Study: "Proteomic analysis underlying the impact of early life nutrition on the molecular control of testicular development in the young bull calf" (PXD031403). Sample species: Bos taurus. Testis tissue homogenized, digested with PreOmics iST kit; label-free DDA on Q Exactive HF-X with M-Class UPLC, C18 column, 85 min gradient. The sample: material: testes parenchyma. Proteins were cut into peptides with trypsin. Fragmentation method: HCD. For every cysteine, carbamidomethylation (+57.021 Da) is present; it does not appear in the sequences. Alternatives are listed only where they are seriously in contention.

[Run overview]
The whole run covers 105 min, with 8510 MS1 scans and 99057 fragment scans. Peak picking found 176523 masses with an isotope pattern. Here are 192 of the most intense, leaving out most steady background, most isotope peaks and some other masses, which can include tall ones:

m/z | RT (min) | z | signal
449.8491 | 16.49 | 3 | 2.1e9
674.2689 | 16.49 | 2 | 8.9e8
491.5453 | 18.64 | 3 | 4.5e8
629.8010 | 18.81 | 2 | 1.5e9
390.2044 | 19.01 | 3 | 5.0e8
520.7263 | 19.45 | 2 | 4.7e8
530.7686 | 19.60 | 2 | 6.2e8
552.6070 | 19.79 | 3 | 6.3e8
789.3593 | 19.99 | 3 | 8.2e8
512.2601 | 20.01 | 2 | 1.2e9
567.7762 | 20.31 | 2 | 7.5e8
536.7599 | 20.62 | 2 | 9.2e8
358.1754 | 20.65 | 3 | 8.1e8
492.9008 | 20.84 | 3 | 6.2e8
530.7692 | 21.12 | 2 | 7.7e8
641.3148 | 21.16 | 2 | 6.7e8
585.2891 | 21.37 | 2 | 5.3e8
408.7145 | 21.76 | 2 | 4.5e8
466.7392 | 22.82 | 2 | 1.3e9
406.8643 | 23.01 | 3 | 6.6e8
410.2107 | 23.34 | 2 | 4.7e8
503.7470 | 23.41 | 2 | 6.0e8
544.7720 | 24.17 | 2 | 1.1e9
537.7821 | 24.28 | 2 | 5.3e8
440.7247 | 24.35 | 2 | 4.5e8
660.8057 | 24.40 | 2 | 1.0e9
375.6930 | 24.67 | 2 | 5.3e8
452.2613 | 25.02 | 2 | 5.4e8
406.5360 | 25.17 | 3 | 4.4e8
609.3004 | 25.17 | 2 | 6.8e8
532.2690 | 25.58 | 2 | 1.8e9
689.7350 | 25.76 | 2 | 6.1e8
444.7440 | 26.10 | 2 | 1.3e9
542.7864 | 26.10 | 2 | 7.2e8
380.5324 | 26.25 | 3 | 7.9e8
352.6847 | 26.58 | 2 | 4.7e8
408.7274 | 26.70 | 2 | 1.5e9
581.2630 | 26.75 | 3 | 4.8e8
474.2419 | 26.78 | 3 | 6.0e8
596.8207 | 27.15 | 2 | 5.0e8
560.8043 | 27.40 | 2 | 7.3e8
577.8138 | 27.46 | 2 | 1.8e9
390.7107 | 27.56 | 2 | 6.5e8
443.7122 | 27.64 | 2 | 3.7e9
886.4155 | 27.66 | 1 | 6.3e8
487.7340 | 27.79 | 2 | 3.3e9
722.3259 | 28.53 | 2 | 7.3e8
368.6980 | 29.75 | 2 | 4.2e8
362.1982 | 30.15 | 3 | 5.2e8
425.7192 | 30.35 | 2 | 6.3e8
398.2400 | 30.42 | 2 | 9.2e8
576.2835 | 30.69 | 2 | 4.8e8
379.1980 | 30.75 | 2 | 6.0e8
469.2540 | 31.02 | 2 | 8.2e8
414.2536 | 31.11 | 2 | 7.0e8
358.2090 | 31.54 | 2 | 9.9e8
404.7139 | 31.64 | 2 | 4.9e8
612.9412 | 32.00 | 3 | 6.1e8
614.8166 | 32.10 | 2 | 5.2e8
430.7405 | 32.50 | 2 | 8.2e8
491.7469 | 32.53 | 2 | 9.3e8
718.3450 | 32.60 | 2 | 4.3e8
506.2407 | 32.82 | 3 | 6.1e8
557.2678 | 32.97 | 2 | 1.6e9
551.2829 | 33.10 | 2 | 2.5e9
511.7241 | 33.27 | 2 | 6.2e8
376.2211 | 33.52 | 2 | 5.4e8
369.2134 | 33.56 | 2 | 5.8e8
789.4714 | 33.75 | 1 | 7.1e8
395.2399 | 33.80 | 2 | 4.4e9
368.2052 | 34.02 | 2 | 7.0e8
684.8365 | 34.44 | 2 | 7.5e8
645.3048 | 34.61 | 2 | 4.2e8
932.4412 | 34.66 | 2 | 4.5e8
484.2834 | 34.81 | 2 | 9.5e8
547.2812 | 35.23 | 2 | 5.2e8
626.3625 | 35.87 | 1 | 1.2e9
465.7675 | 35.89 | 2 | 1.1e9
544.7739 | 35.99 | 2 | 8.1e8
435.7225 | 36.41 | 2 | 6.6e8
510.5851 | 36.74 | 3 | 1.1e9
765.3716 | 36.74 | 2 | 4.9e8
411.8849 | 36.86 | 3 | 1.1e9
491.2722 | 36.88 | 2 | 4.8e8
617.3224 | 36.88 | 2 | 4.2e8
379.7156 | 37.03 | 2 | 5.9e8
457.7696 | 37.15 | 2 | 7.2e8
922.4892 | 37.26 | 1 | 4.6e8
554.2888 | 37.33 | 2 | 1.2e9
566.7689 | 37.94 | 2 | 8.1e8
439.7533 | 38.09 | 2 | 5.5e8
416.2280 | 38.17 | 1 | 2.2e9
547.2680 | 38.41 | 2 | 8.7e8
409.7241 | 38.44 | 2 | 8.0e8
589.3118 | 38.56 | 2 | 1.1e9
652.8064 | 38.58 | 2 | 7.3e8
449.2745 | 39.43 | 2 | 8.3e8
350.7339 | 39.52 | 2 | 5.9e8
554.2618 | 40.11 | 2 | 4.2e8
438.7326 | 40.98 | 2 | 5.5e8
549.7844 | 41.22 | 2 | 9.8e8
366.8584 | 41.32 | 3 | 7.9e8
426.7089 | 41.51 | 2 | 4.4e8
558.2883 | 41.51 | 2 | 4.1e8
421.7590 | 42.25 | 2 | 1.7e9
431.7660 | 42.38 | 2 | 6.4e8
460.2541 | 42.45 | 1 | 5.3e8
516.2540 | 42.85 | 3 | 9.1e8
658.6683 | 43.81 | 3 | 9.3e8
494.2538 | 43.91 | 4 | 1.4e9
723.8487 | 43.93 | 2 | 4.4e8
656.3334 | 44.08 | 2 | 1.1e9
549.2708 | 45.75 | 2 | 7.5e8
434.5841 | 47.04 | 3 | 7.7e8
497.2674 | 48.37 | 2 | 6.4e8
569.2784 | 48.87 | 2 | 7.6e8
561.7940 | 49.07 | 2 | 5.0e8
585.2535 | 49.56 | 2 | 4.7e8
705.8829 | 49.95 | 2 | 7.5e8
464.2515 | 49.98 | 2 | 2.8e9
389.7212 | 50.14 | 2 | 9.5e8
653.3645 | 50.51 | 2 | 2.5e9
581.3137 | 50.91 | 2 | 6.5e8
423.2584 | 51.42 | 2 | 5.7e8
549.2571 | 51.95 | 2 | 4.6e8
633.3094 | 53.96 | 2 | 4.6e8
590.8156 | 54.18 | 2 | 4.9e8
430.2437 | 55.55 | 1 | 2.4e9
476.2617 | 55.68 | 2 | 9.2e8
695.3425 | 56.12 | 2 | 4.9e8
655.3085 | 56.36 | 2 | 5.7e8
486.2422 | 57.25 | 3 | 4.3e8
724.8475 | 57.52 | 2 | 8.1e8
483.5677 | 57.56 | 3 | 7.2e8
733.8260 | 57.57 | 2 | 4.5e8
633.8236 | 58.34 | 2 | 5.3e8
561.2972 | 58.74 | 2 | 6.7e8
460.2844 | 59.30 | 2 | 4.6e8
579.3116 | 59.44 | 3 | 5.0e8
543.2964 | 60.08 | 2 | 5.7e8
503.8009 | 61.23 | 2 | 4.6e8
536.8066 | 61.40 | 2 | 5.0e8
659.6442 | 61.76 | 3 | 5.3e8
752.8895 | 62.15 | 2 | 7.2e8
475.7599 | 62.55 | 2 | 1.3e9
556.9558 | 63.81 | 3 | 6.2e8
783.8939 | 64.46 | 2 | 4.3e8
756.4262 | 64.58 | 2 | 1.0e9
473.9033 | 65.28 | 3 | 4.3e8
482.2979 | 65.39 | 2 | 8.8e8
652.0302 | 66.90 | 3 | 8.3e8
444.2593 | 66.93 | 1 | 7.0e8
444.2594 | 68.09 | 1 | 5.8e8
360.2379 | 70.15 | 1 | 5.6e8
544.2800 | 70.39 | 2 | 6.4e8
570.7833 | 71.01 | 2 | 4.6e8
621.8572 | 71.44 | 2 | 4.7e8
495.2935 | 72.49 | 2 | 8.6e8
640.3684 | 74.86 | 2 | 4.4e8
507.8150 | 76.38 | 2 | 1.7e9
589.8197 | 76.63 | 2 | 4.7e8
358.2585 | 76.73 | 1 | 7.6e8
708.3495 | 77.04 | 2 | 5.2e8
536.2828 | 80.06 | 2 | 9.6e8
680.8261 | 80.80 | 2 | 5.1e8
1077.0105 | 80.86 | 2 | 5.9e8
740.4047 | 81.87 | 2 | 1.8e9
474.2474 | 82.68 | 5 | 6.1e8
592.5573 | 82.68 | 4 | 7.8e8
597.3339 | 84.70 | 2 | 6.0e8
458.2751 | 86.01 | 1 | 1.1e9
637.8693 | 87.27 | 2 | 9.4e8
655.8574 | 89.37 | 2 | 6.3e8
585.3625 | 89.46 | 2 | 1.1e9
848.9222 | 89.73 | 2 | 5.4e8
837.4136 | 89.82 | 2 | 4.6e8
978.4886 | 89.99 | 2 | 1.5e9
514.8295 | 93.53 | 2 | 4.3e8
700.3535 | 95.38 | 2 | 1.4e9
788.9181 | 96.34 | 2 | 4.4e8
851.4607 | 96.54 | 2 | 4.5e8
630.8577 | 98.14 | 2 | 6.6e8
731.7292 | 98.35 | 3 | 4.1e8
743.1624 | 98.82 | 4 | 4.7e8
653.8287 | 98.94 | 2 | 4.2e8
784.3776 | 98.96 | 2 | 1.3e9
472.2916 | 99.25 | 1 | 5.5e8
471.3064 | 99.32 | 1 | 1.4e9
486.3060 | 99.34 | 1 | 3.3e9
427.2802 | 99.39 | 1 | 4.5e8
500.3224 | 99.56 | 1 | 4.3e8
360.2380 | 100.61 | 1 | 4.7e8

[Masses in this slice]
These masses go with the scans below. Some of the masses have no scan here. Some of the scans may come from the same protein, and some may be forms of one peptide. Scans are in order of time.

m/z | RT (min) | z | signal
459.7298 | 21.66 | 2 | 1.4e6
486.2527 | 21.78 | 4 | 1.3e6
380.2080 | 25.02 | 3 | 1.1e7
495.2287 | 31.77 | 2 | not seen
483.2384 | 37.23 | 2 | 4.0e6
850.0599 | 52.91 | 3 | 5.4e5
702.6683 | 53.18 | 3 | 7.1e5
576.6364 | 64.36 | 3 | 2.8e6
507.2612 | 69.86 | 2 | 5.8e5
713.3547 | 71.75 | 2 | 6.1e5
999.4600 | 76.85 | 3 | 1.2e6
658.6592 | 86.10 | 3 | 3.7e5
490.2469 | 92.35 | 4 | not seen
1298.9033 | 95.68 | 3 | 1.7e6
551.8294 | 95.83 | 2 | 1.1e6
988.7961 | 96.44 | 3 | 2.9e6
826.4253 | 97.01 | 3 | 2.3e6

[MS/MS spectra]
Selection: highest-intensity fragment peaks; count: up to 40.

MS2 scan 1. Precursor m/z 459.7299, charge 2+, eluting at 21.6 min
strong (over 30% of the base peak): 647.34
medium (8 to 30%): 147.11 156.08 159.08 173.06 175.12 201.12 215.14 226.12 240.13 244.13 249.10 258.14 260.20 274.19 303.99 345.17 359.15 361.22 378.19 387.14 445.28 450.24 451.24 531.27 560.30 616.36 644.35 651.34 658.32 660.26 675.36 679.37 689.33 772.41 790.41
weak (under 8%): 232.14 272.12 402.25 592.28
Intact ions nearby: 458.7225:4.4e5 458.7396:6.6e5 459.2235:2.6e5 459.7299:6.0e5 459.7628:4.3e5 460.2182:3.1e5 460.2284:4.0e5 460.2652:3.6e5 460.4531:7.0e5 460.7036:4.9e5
Interpreted peaks: 147.11 is y(1) +K, 260.20 is y(2) +L, 445.28 is y(4) +GQ, 560.30 is y(5) +D, 647.34 is y(6) +S, 173.06 is b(2) +DG, 272.12 is b(3) +V, 244.13 is a(3)
Proposed peptide: DGVSDGQLK
Conf.: almost certain, 99%
From: Piwi-like protein 2 (PIWIL2, A0AAA9TFZ3)

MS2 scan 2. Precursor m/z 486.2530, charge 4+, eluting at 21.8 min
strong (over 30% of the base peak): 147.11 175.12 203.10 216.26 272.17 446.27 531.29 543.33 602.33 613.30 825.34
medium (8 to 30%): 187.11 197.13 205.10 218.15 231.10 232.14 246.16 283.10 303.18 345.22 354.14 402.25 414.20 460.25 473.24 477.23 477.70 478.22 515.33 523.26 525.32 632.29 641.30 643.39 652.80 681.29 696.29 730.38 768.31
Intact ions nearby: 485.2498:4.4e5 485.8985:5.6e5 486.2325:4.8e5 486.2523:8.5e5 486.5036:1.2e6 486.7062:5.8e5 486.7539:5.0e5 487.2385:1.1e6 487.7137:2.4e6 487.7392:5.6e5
Interpreted peaks: 175.12 is y(1) +R, 246.16 is y(2) +A, 345.22 is y(3) +V, 446.27 is y(4) +T, 543.33 is y(5) +P, 272.17 is y(5)^2, 525.32 is y(5)-H2O, 641.30 is b(11)-NH3^2, 414.20 is int. TNTP
Proposed peptide: QLEVHHTHTTNTPTVAR
Conf.: highly likely, 90%
From: Host cell factor 1 (HCFC1, E1BGF3)

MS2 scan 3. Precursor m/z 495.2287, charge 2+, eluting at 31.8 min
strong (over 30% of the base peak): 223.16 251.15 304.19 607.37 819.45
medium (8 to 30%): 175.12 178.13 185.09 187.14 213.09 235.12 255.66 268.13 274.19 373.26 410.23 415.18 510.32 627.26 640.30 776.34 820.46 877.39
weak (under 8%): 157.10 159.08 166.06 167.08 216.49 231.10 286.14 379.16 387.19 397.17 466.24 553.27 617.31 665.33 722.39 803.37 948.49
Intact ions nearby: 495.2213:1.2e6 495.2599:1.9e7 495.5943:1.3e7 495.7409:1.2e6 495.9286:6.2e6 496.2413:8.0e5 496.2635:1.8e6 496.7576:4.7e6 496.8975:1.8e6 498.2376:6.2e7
Interpreted peaks: -
Proposed peptide: unknown
Some peaks fit a peptide that may have been co-isolated: HLPSTEPDPHVVR, 3+, precursor 495.26. Ions: 175.12 is y(1), 251.15 is b(2), 274.19 is y(2), 373.26 is y(3), 510.32 is y(4), 607.37 is y(5), 665.33 is b(6), 722.39 is y(6), 819.45 is y(7), 948.49 is y(8)

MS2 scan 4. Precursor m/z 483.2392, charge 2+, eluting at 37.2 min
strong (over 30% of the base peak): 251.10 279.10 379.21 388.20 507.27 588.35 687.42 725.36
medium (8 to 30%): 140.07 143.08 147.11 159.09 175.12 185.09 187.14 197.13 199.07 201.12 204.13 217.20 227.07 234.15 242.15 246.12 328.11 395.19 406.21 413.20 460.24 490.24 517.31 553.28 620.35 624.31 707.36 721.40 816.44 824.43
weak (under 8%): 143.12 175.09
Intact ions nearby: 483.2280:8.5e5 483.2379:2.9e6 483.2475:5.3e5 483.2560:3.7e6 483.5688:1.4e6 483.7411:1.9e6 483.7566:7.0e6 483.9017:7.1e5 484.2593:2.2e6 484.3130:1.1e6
Interpreted peaks: 175.12 is y(1) +R, 379.21 is y(3) +GF, 507.27 is y(4) +Q, 620.35 is y(5) +I, 721.40 is y(6) +T, 490.24 is y(4)-NH3, 227.07 is b(2)-H2O, 328.11 is b(3)-H2O
Proposed peptide: EDTIQGFR
Conf.: almost certain, 99%
From: X-ray repair cross-complementing protein 5 (XRCC5, A0AAA9T9H6)

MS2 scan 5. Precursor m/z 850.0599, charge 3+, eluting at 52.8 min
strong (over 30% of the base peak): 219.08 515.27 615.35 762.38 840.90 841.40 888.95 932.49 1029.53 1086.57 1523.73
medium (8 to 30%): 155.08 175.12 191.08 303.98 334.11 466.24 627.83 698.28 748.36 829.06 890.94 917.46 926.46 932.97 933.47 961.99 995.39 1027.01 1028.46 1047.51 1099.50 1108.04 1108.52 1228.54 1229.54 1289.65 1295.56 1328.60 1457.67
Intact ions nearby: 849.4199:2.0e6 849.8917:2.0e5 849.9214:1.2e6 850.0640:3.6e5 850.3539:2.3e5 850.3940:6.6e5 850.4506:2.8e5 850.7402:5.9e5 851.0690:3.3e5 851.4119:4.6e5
Interpreted peaks: 175.12 is y(1) +R, 917.46 is y(8), 1289.65 is y(12), 1523.73 is y(14) +PH, 762.38 is y(14)^2, 890.94 is y(17)^2 +SAV, 926.46 is y(18)^2 +A, 961.99 is y(19)^2 +A, 1108.04 is y(21)^2 +YE, 219.08 is b(2) +M[Oxidation]A, 334.11 is b(3) +D, 1099.50 is y(21)-NH3^2, 155.08 is b(2)-CH4SO, 191.08 is a(2)
Proposed peptide: M[Oxidation]ADYEAASAVPHATAEQLETSPSR
Conf.: highly likely, 90%
From: Mitochondrial import inner membrane translocase subunit Tim10 B (TIMM10B, Q3SZW4)

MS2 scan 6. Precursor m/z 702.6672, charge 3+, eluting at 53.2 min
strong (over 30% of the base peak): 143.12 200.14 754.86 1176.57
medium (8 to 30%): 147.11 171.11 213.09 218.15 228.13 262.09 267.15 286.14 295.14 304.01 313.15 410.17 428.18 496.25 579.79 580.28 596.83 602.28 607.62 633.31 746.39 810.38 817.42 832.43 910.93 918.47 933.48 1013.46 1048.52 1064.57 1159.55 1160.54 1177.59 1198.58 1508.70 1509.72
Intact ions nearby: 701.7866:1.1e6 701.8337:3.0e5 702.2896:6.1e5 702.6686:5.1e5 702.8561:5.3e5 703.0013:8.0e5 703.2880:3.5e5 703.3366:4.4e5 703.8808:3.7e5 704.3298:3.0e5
Interpreted peaks: 496.25 is y(4), 633.31 is y(5) +H, 746.39 is y(6) +L, 817.42 is y(7) +A, 918.47 is y(8) +T, 1508.70 is y(14), 754.86 is y(14)^2, 910.93 is y(17)^2 +PSQ, 607.62 is y(17)^3, 171.11 is b(2) +AV, 286.14 is b(3) +D, 810.38 is y(15)-NH3^2, 580.28 is b(6)-H2O, 143.12 is a(2), 295.14 is int. PSQ-H2O, 313.15 is int. PSQ, 428.18 is int. DPSQ
Proposed peptide: AVDPSQPDSAGYTALHYASR
Conf.: highly likely, 90%
From: Ankyrin repeat domain-containing protein 39 (ANKRD39, Q0P5B9)
Likely also present: NIQDTSDLDAIAK, 2+, precursor 702.35. Ions: 147.11 is y(1), 218.15 is y(2), 228.13 is b(2), 832.43 is y(8), 933.48 is y(9), 1048.52 is y(10), 1176.57 is y(11)

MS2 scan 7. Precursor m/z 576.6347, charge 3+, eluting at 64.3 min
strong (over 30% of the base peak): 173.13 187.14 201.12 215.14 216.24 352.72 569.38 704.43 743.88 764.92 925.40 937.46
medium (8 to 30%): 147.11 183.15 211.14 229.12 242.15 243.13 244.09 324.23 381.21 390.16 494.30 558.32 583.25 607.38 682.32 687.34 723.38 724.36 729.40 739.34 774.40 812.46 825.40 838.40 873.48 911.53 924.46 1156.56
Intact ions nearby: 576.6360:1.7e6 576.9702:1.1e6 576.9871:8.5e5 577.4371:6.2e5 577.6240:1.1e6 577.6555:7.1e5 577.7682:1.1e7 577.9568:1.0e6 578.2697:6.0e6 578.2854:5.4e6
Interpreted peaks: 147.11 is y(1) +K, 381.21 is y(3) +YA, 494.30 is y(4) +I, 607.38 is y(5) +L, 704.43 is y(6) +P, 352.72 is y(6)^2, 583.25 is b(6), 682.32 is b(7) +V, 739.34 is b(8) +G, 925.40 is b(10) +EG, 201.12 is y(2)-NH3, 244.09 is int. GEG, 324.23 is int. PLI
Proposed peptide: GDSSHVVGEGVPLIYAK
Conf.: almost certain, 99%
From: Biogenesis of lysosomal organelles complex 1 subunit 4 (BLOC1S4, Q0VCC3)

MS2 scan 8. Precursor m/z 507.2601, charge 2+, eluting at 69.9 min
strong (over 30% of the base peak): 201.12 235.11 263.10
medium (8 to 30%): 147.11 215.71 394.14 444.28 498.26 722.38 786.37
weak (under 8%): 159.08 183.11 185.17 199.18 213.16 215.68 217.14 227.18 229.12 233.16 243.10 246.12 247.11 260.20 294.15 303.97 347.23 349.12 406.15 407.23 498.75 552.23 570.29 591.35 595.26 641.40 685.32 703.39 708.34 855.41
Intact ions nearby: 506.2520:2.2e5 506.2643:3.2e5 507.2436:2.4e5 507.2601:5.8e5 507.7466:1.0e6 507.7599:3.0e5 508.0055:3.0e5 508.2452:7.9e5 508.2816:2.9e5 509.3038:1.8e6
Interpreted peaks: 147.11 is y(1) +K, 260.20 is y(2) +L, 347.23 is y(3) +S, 444.28 is y(4) +P, 591.35 is y(5) +F, 406.15 is b(3)-NH3, 552.23 is b(4)-H2O, 498.26 is p-H2O^2, 498.75 is p-NH3^2
Proposed peptide: QYMFPSLK
Conf.: almost certain, 99%
From: X-ray repair cross-complementing protein 5 (XRCC5, A0AAA9T9H6)

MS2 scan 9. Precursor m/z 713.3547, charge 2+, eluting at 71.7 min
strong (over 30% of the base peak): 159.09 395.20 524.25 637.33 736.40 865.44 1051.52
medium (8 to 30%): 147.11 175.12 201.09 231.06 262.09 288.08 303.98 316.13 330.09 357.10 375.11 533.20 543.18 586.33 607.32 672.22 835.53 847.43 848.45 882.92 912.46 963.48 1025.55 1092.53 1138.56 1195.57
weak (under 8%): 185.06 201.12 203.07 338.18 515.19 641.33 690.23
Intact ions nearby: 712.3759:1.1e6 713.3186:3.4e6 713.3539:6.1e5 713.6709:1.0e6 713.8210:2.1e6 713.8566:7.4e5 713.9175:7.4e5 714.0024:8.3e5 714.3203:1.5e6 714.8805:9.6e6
Interpreted peaks: 175.12 is y(1) +R, 607.32 is y(5), 912.46 is y(8) +GTF, 1025.55 is y(9) +L, 201.09 is b(2) +AE
Proposed peptide: AEAELGTFPSTFR
Conf.: highly likely, 90%
From: Biogenesis of lysosomal organelles complex 1 subunit 4 (BLOC1S4, Q0VCC3)
Likely also present: DDGSWEVIEGYR, 2+, precursor 713.32. Ions: 231.06 is b(2), 288.08 is b(3), 338.18 is y(2), 375.11 is b(4), 395.20 is y(3), 524.25 is y(4), 637.33 is y(5), 690.23 is b(6), 736.40 is y(6), 865.44 is y(7), 1051.52 is y(8), 1138.56 is y(9), 1195.57 is y(10)

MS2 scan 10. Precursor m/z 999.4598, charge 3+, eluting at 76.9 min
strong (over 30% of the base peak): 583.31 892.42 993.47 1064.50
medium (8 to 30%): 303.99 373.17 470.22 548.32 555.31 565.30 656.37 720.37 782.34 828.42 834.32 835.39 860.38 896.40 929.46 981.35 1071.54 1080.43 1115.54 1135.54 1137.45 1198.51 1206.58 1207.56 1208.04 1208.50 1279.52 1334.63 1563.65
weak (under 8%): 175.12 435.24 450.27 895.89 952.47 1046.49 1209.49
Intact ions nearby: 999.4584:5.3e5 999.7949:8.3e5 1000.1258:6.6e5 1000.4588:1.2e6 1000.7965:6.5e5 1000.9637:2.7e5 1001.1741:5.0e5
Interpreted peaks: 175.12 is y(1) +R, 435.24 is y(3) +LM[Oxidation], 548.32 is y(4) +I, 720.37 is y(6) +GD, 835.39 is y(7) +D, 892.42 is y(8) +G, 993.47 is y(9) +T, 1064.50 is y(10) +A, 1135.54 is y(11) +A, 1206.58 is y(12) +A, 1334.63 is y(14) +GA, 373.17 is b(4), 470.22 is b(5) +P, 583.31 is b(6) +I, 952.47 is b(11), 1115.54 is b(12) +Y, 1563.65 is b(16), 656.37 is y(6)-CH4SO, 828.42 is y(8)-CH4SO, 929.46 is y(9)-CH4SO, 1046.49 is y(10)-H2O, 1071.54 is y(11)-CH4SO, 1198.51 is y(25)-H2O^2, 565.30 is b(6)-H2O, 555.31 is a(6)
Proposed peptide: IGDSPIPGSGAYADDM[Oxidation]VGAAAATGDGDILM[Oxidation]R
Conf.: almost certain, 99%
From: N(4)-(Beta-N-acetylglucosaminyl)-L-asparaginase (AGA, F1MGY9)

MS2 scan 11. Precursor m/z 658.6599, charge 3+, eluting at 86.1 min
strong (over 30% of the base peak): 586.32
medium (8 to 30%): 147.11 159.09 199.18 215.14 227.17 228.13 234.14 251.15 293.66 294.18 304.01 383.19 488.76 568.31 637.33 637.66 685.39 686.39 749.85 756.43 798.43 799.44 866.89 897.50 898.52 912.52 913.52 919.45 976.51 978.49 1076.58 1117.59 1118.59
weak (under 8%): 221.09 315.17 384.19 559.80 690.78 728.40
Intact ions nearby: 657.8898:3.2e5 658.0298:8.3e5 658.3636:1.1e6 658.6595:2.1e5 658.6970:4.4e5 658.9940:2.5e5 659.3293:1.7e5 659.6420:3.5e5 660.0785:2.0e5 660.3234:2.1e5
Interpreted peaks: 147.11 is y(1) +K, 234.14 is y(2) +S, 251.15 is b(2) +HL, 749.85 is b(12)^2, 637.33 is p-CH4SO^3, 637.66 is p-CH4SO^3+i
Proposed peptide: HLM[Oxidation]RPDFDLLEDIESK
Conf.: highly likely, 90%
From: X-ray repair cross-complementing protein 5 (XRCC5, A0AAA9T9H6)

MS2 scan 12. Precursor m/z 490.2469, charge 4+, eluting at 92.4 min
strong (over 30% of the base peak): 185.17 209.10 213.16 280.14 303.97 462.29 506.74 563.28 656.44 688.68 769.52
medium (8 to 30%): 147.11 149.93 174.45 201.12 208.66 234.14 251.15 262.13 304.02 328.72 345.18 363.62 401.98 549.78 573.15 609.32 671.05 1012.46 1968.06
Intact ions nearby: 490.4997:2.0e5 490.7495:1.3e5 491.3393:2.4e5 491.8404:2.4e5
Compared with scan 11, the neutral mass is about 16.00 Da lighter. The peaks in common include scan 11's b(2), y(1) and y(2).
Interpreted peaks: 147.11 is y(1) +K, 234.14 is y(2) +S, 251.15 is b(2) +HL, 1012.46 is b(8), 506.74 is b(8)^2, 563.28 is b(9)^2 +L, 345.18 is y(3)-H2O
Proposed peptide: HLMRPDFDLLEDIESK
Conf.: highly likely, 90%
From: X-ray repair cross-complementing protein 5 (XRCC5, A0AAA9T9H6)

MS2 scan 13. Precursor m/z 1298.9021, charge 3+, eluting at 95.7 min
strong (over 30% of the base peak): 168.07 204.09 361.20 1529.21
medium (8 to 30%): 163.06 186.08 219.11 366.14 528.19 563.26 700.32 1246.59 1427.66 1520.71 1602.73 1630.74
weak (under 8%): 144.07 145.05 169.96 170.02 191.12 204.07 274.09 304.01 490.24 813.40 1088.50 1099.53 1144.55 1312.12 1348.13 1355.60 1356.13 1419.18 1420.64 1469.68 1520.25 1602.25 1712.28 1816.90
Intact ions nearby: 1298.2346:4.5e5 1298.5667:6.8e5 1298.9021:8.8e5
Interpreted peaks: 361.20 is y(2) +WR, 563.26 is y(4) +SD, 700.32 is y(5) +H, 813.40 is y(6) +L, 1099.53 is y(9) +SQA, 219.11 is b(2) +FA, 191.12 is a(2), 144.07 is HexNAc fragment oxonium, 168.07 is HexNAc-2H2O oxonium, 186.08 is HexNAc-H2O oxonium, 204.09 is HexNAc oxonium, 366.14 is HexHexNAc oxonium, 528.19 is Hex2HexNAc oxonium, 1427.66 is Y0^2, 1529.21 is Y1^2, 1630.74 is Y2^2
Proposed peptide: FAESMGFINEDLSTNVSQALHSDWR, glycosylated (about 1038 Da of glycan, composition uncertain), taking the precursor as the M+2 isotope peak
Conf.: highly likely, 90%
From: N(4)-(Beta-N-acetylglucosaminyl)-L-asparaginase (AGA, F1MGY9)

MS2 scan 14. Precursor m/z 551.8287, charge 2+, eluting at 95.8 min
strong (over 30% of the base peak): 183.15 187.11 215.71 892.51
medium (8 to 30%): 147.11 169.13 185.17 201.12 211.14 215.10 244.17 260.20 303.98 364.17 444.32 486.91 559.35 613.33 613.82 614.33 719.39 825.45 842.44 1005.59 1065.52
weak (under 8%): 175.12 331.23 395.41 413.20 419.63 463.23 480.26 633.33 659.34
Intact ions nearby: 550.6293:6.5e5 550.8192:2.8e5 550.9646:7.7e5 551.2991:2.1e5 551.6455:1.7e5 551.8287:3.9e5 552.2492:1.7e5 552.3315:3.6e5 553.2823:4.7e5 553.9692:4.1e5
Interpreted peaks: 147.11 is y(1) +K, 260.20 is y(2) +L, 331.23 is y(3) +A, 444.32 is y(4) +L, 892.51 is y(8), 1005.59 is y(9) +L, 211.14 is b(2) +PL, 413.20 is b(4) +SD, 659.34 is b(6) +FV, 825.45 is b(8)-H2O, 183.15 is a(2), 201.12 is int. LS
Proposed peptide: PLSDFVLALK
Conf.: almost certain, 99%
From: Mitochondrial chaperone BCS1 (BCS1L, Q5E9H5)

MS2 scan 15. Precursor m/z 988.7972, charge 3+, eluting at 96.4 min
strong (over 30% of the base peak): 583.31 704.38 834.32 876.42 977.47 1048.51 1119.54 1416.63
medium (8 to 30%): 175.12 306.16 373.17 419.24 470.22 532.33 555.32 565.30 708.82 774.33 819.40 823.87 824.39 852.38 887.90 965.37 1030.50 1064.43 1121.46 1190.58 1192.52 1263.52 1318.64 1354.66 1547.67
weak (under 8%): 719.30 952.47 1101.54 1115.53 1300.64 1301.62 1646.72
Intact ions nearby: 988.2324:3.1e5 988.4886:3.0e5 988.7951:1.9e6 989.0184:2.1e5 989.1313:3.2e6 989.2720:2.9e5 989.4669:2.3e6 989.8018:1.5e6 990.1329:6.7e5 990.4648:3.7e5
Against scan 10, the neutral mass is about 31.99 Da lighter. Shared peaks include that scan's b(4), b(5), b(6), b(11), b(12) and y(1).
Interpreted peaks: 175.12 is y(1) +R, 306.16 is y(2) +M, 419.24 is y(3) +L, 532.33 is y(4) +I, 704.38 is y(6) +GD, 819.40 is y(7) +D, 876.42 is y(8) +G, 977.47 is y(9) +T, 1048.51 is y(10) +A, 1119.54 is y(11) +A, 1190.58 is y(12) +A, 1318.64 is y(14) +GA, 373.17 is b(4), 470.22 is b(5) +P, 583.31 is b(6) +I, 952.47 is b(11), 1115.53 is b(12) +Y, 1416.63 is b(15) +ADD, 1547.67 is b(16) +M, 1030.50 is y(10)-H2O, 1101.54 is y(11)-H2O, 1300.64 is y(14)-H2O, 565.30 is b(6)-H2O, 555.32 is a(6)
Proposed peptide: IGDSPIPGSGAYADDMVGAAAATGDGDILMR
Conf.: almost certain, 99%
From: N(4)-(Beta-N-acetylglucosaminyl)-L-asparaginase (AGA, F1MGY9)

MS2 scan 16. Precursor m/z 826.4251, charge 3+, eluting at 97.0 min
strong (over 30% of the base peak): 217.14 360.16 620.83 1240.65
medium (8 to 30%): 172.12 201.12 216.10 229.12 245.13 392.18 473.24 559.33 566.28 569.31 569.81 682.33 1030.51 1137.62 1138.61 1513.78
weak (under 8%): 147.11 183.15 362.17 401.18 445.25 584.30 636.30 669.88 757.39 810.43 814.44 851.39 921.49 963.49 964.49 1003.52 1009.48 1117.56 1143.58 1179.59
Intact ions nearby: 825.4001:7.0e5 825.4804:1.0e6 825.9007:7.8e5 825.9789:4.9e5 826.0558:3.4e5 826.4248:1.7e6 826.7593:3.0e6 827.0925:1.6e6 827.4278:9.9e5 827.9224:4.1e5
Interpreted peaks: 147.11 is y(1) +K, 559.33 is y(5), 810.43 is y(7) +NH, 1030.51 is y(9) +GY, 1240.65 is y(11) +PI, 620.83 is y(11)^2, 1513.78 is y(14) +SSV, 757.39 is y(14)^2, 921.49 is y(17)^2 +SQI, 245.13 is b(2) +ML, 360.16 is b(3) +D, 473.24 is b(4) +L, 636.30 is b(5) +Y, 851.39 is b(7) +SQ, 964.49 is b(8) +I, 445.25 is y(4)-NH3, 217.14 is a(2), 201.12 is int. IS, 216.10 is int. SQ, 229.12 is int. LD, 392.18 is int. DLY, 682.33 is int. PIGYNH
Proposed peptide: MLDLYSQISSVPIGYNHPALMK
Conf.: almost certain, 99%
From: 4-aminobutyrate aminotransferase, mitochondrial (ABAT, F1MFB7)

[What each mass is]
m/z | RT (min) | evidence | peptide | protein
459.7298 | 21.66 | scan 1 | DGVSDGQLK | PIWIL2
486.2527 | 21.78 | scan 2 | QLEVHHTHTTNTPTVAR | HCFC1
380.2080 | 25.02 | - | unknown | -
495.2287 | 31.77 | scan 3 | unknown | -
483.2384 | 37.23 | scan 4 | EDTIQGFR | XRCC5
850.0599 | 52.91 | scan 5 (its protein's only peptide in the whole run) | M[Oxidation]ADYEAASAVPHATAEQLETSPSR | TIMM10B (rests on one peptide)
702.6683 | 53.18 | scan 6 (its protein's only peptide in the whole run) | AVDPSQPDSAGYTALHYASR | ANKRD39 (rests on one peptide)
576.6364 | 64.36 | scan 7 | GDSSHVVGEGVPLIYAK | BLOC1S4
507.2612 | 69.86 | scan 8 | QYMFPSLK | XRCC5
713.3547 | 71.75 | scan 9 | AEAELGTFPSTFR | BLOC1S4
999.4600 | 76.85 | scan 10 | IGDSPIPGSGAYADDM[Oxidation]VGAAAATGDGDILM[Oxidation]R | AGA
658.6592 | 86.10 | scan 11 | HLM[Oxidation]RPDFDLLEDIESK | XRCC5
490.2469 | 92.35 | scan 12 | HLMRPDFDLLEDIESK | XRCC5
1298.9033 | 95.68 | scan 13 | FAESMGFINEDLSTNVSQALHSDWR with an N-glycan of about 1038 Da, composition not settled, taking the precursor as the M+2 isotope peak | AGA
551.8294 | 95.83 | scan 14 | PLSDFVLALK | BCS1L
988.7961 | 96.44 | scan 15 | IGDSPIPGSGAYADDMVGAAAATGDGDILMR | AGA
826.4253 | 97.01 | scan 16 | MLDLYSQISSVPIGYNHPALMK | ABAT

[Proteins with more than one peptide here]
- Scans 4, 8, 11 and 12: 3 peptides of X-ray repair cross-complementing protein 5 (XRCC5, A0AAA9T9H6). These scans cover residues 82-97, 308-315 and 432-439 of its 783 residues.
- Scans 7 and 9: 2 peptides of Biogenesis of lysosomal organelles complex 1 subunit 4 (BLOC1S4, Q0VCC3). These scans cover residues 105-121 and 156-168 of its 214 residues.
- Scans 10, 13 and 15: 2 peptides of N(4)-(Beta-N-acetylglucosaminyl)-L-asparaginase (AGA, F1MGY9). These scans cover residues 135-159 and 235-265 of its 346 residues.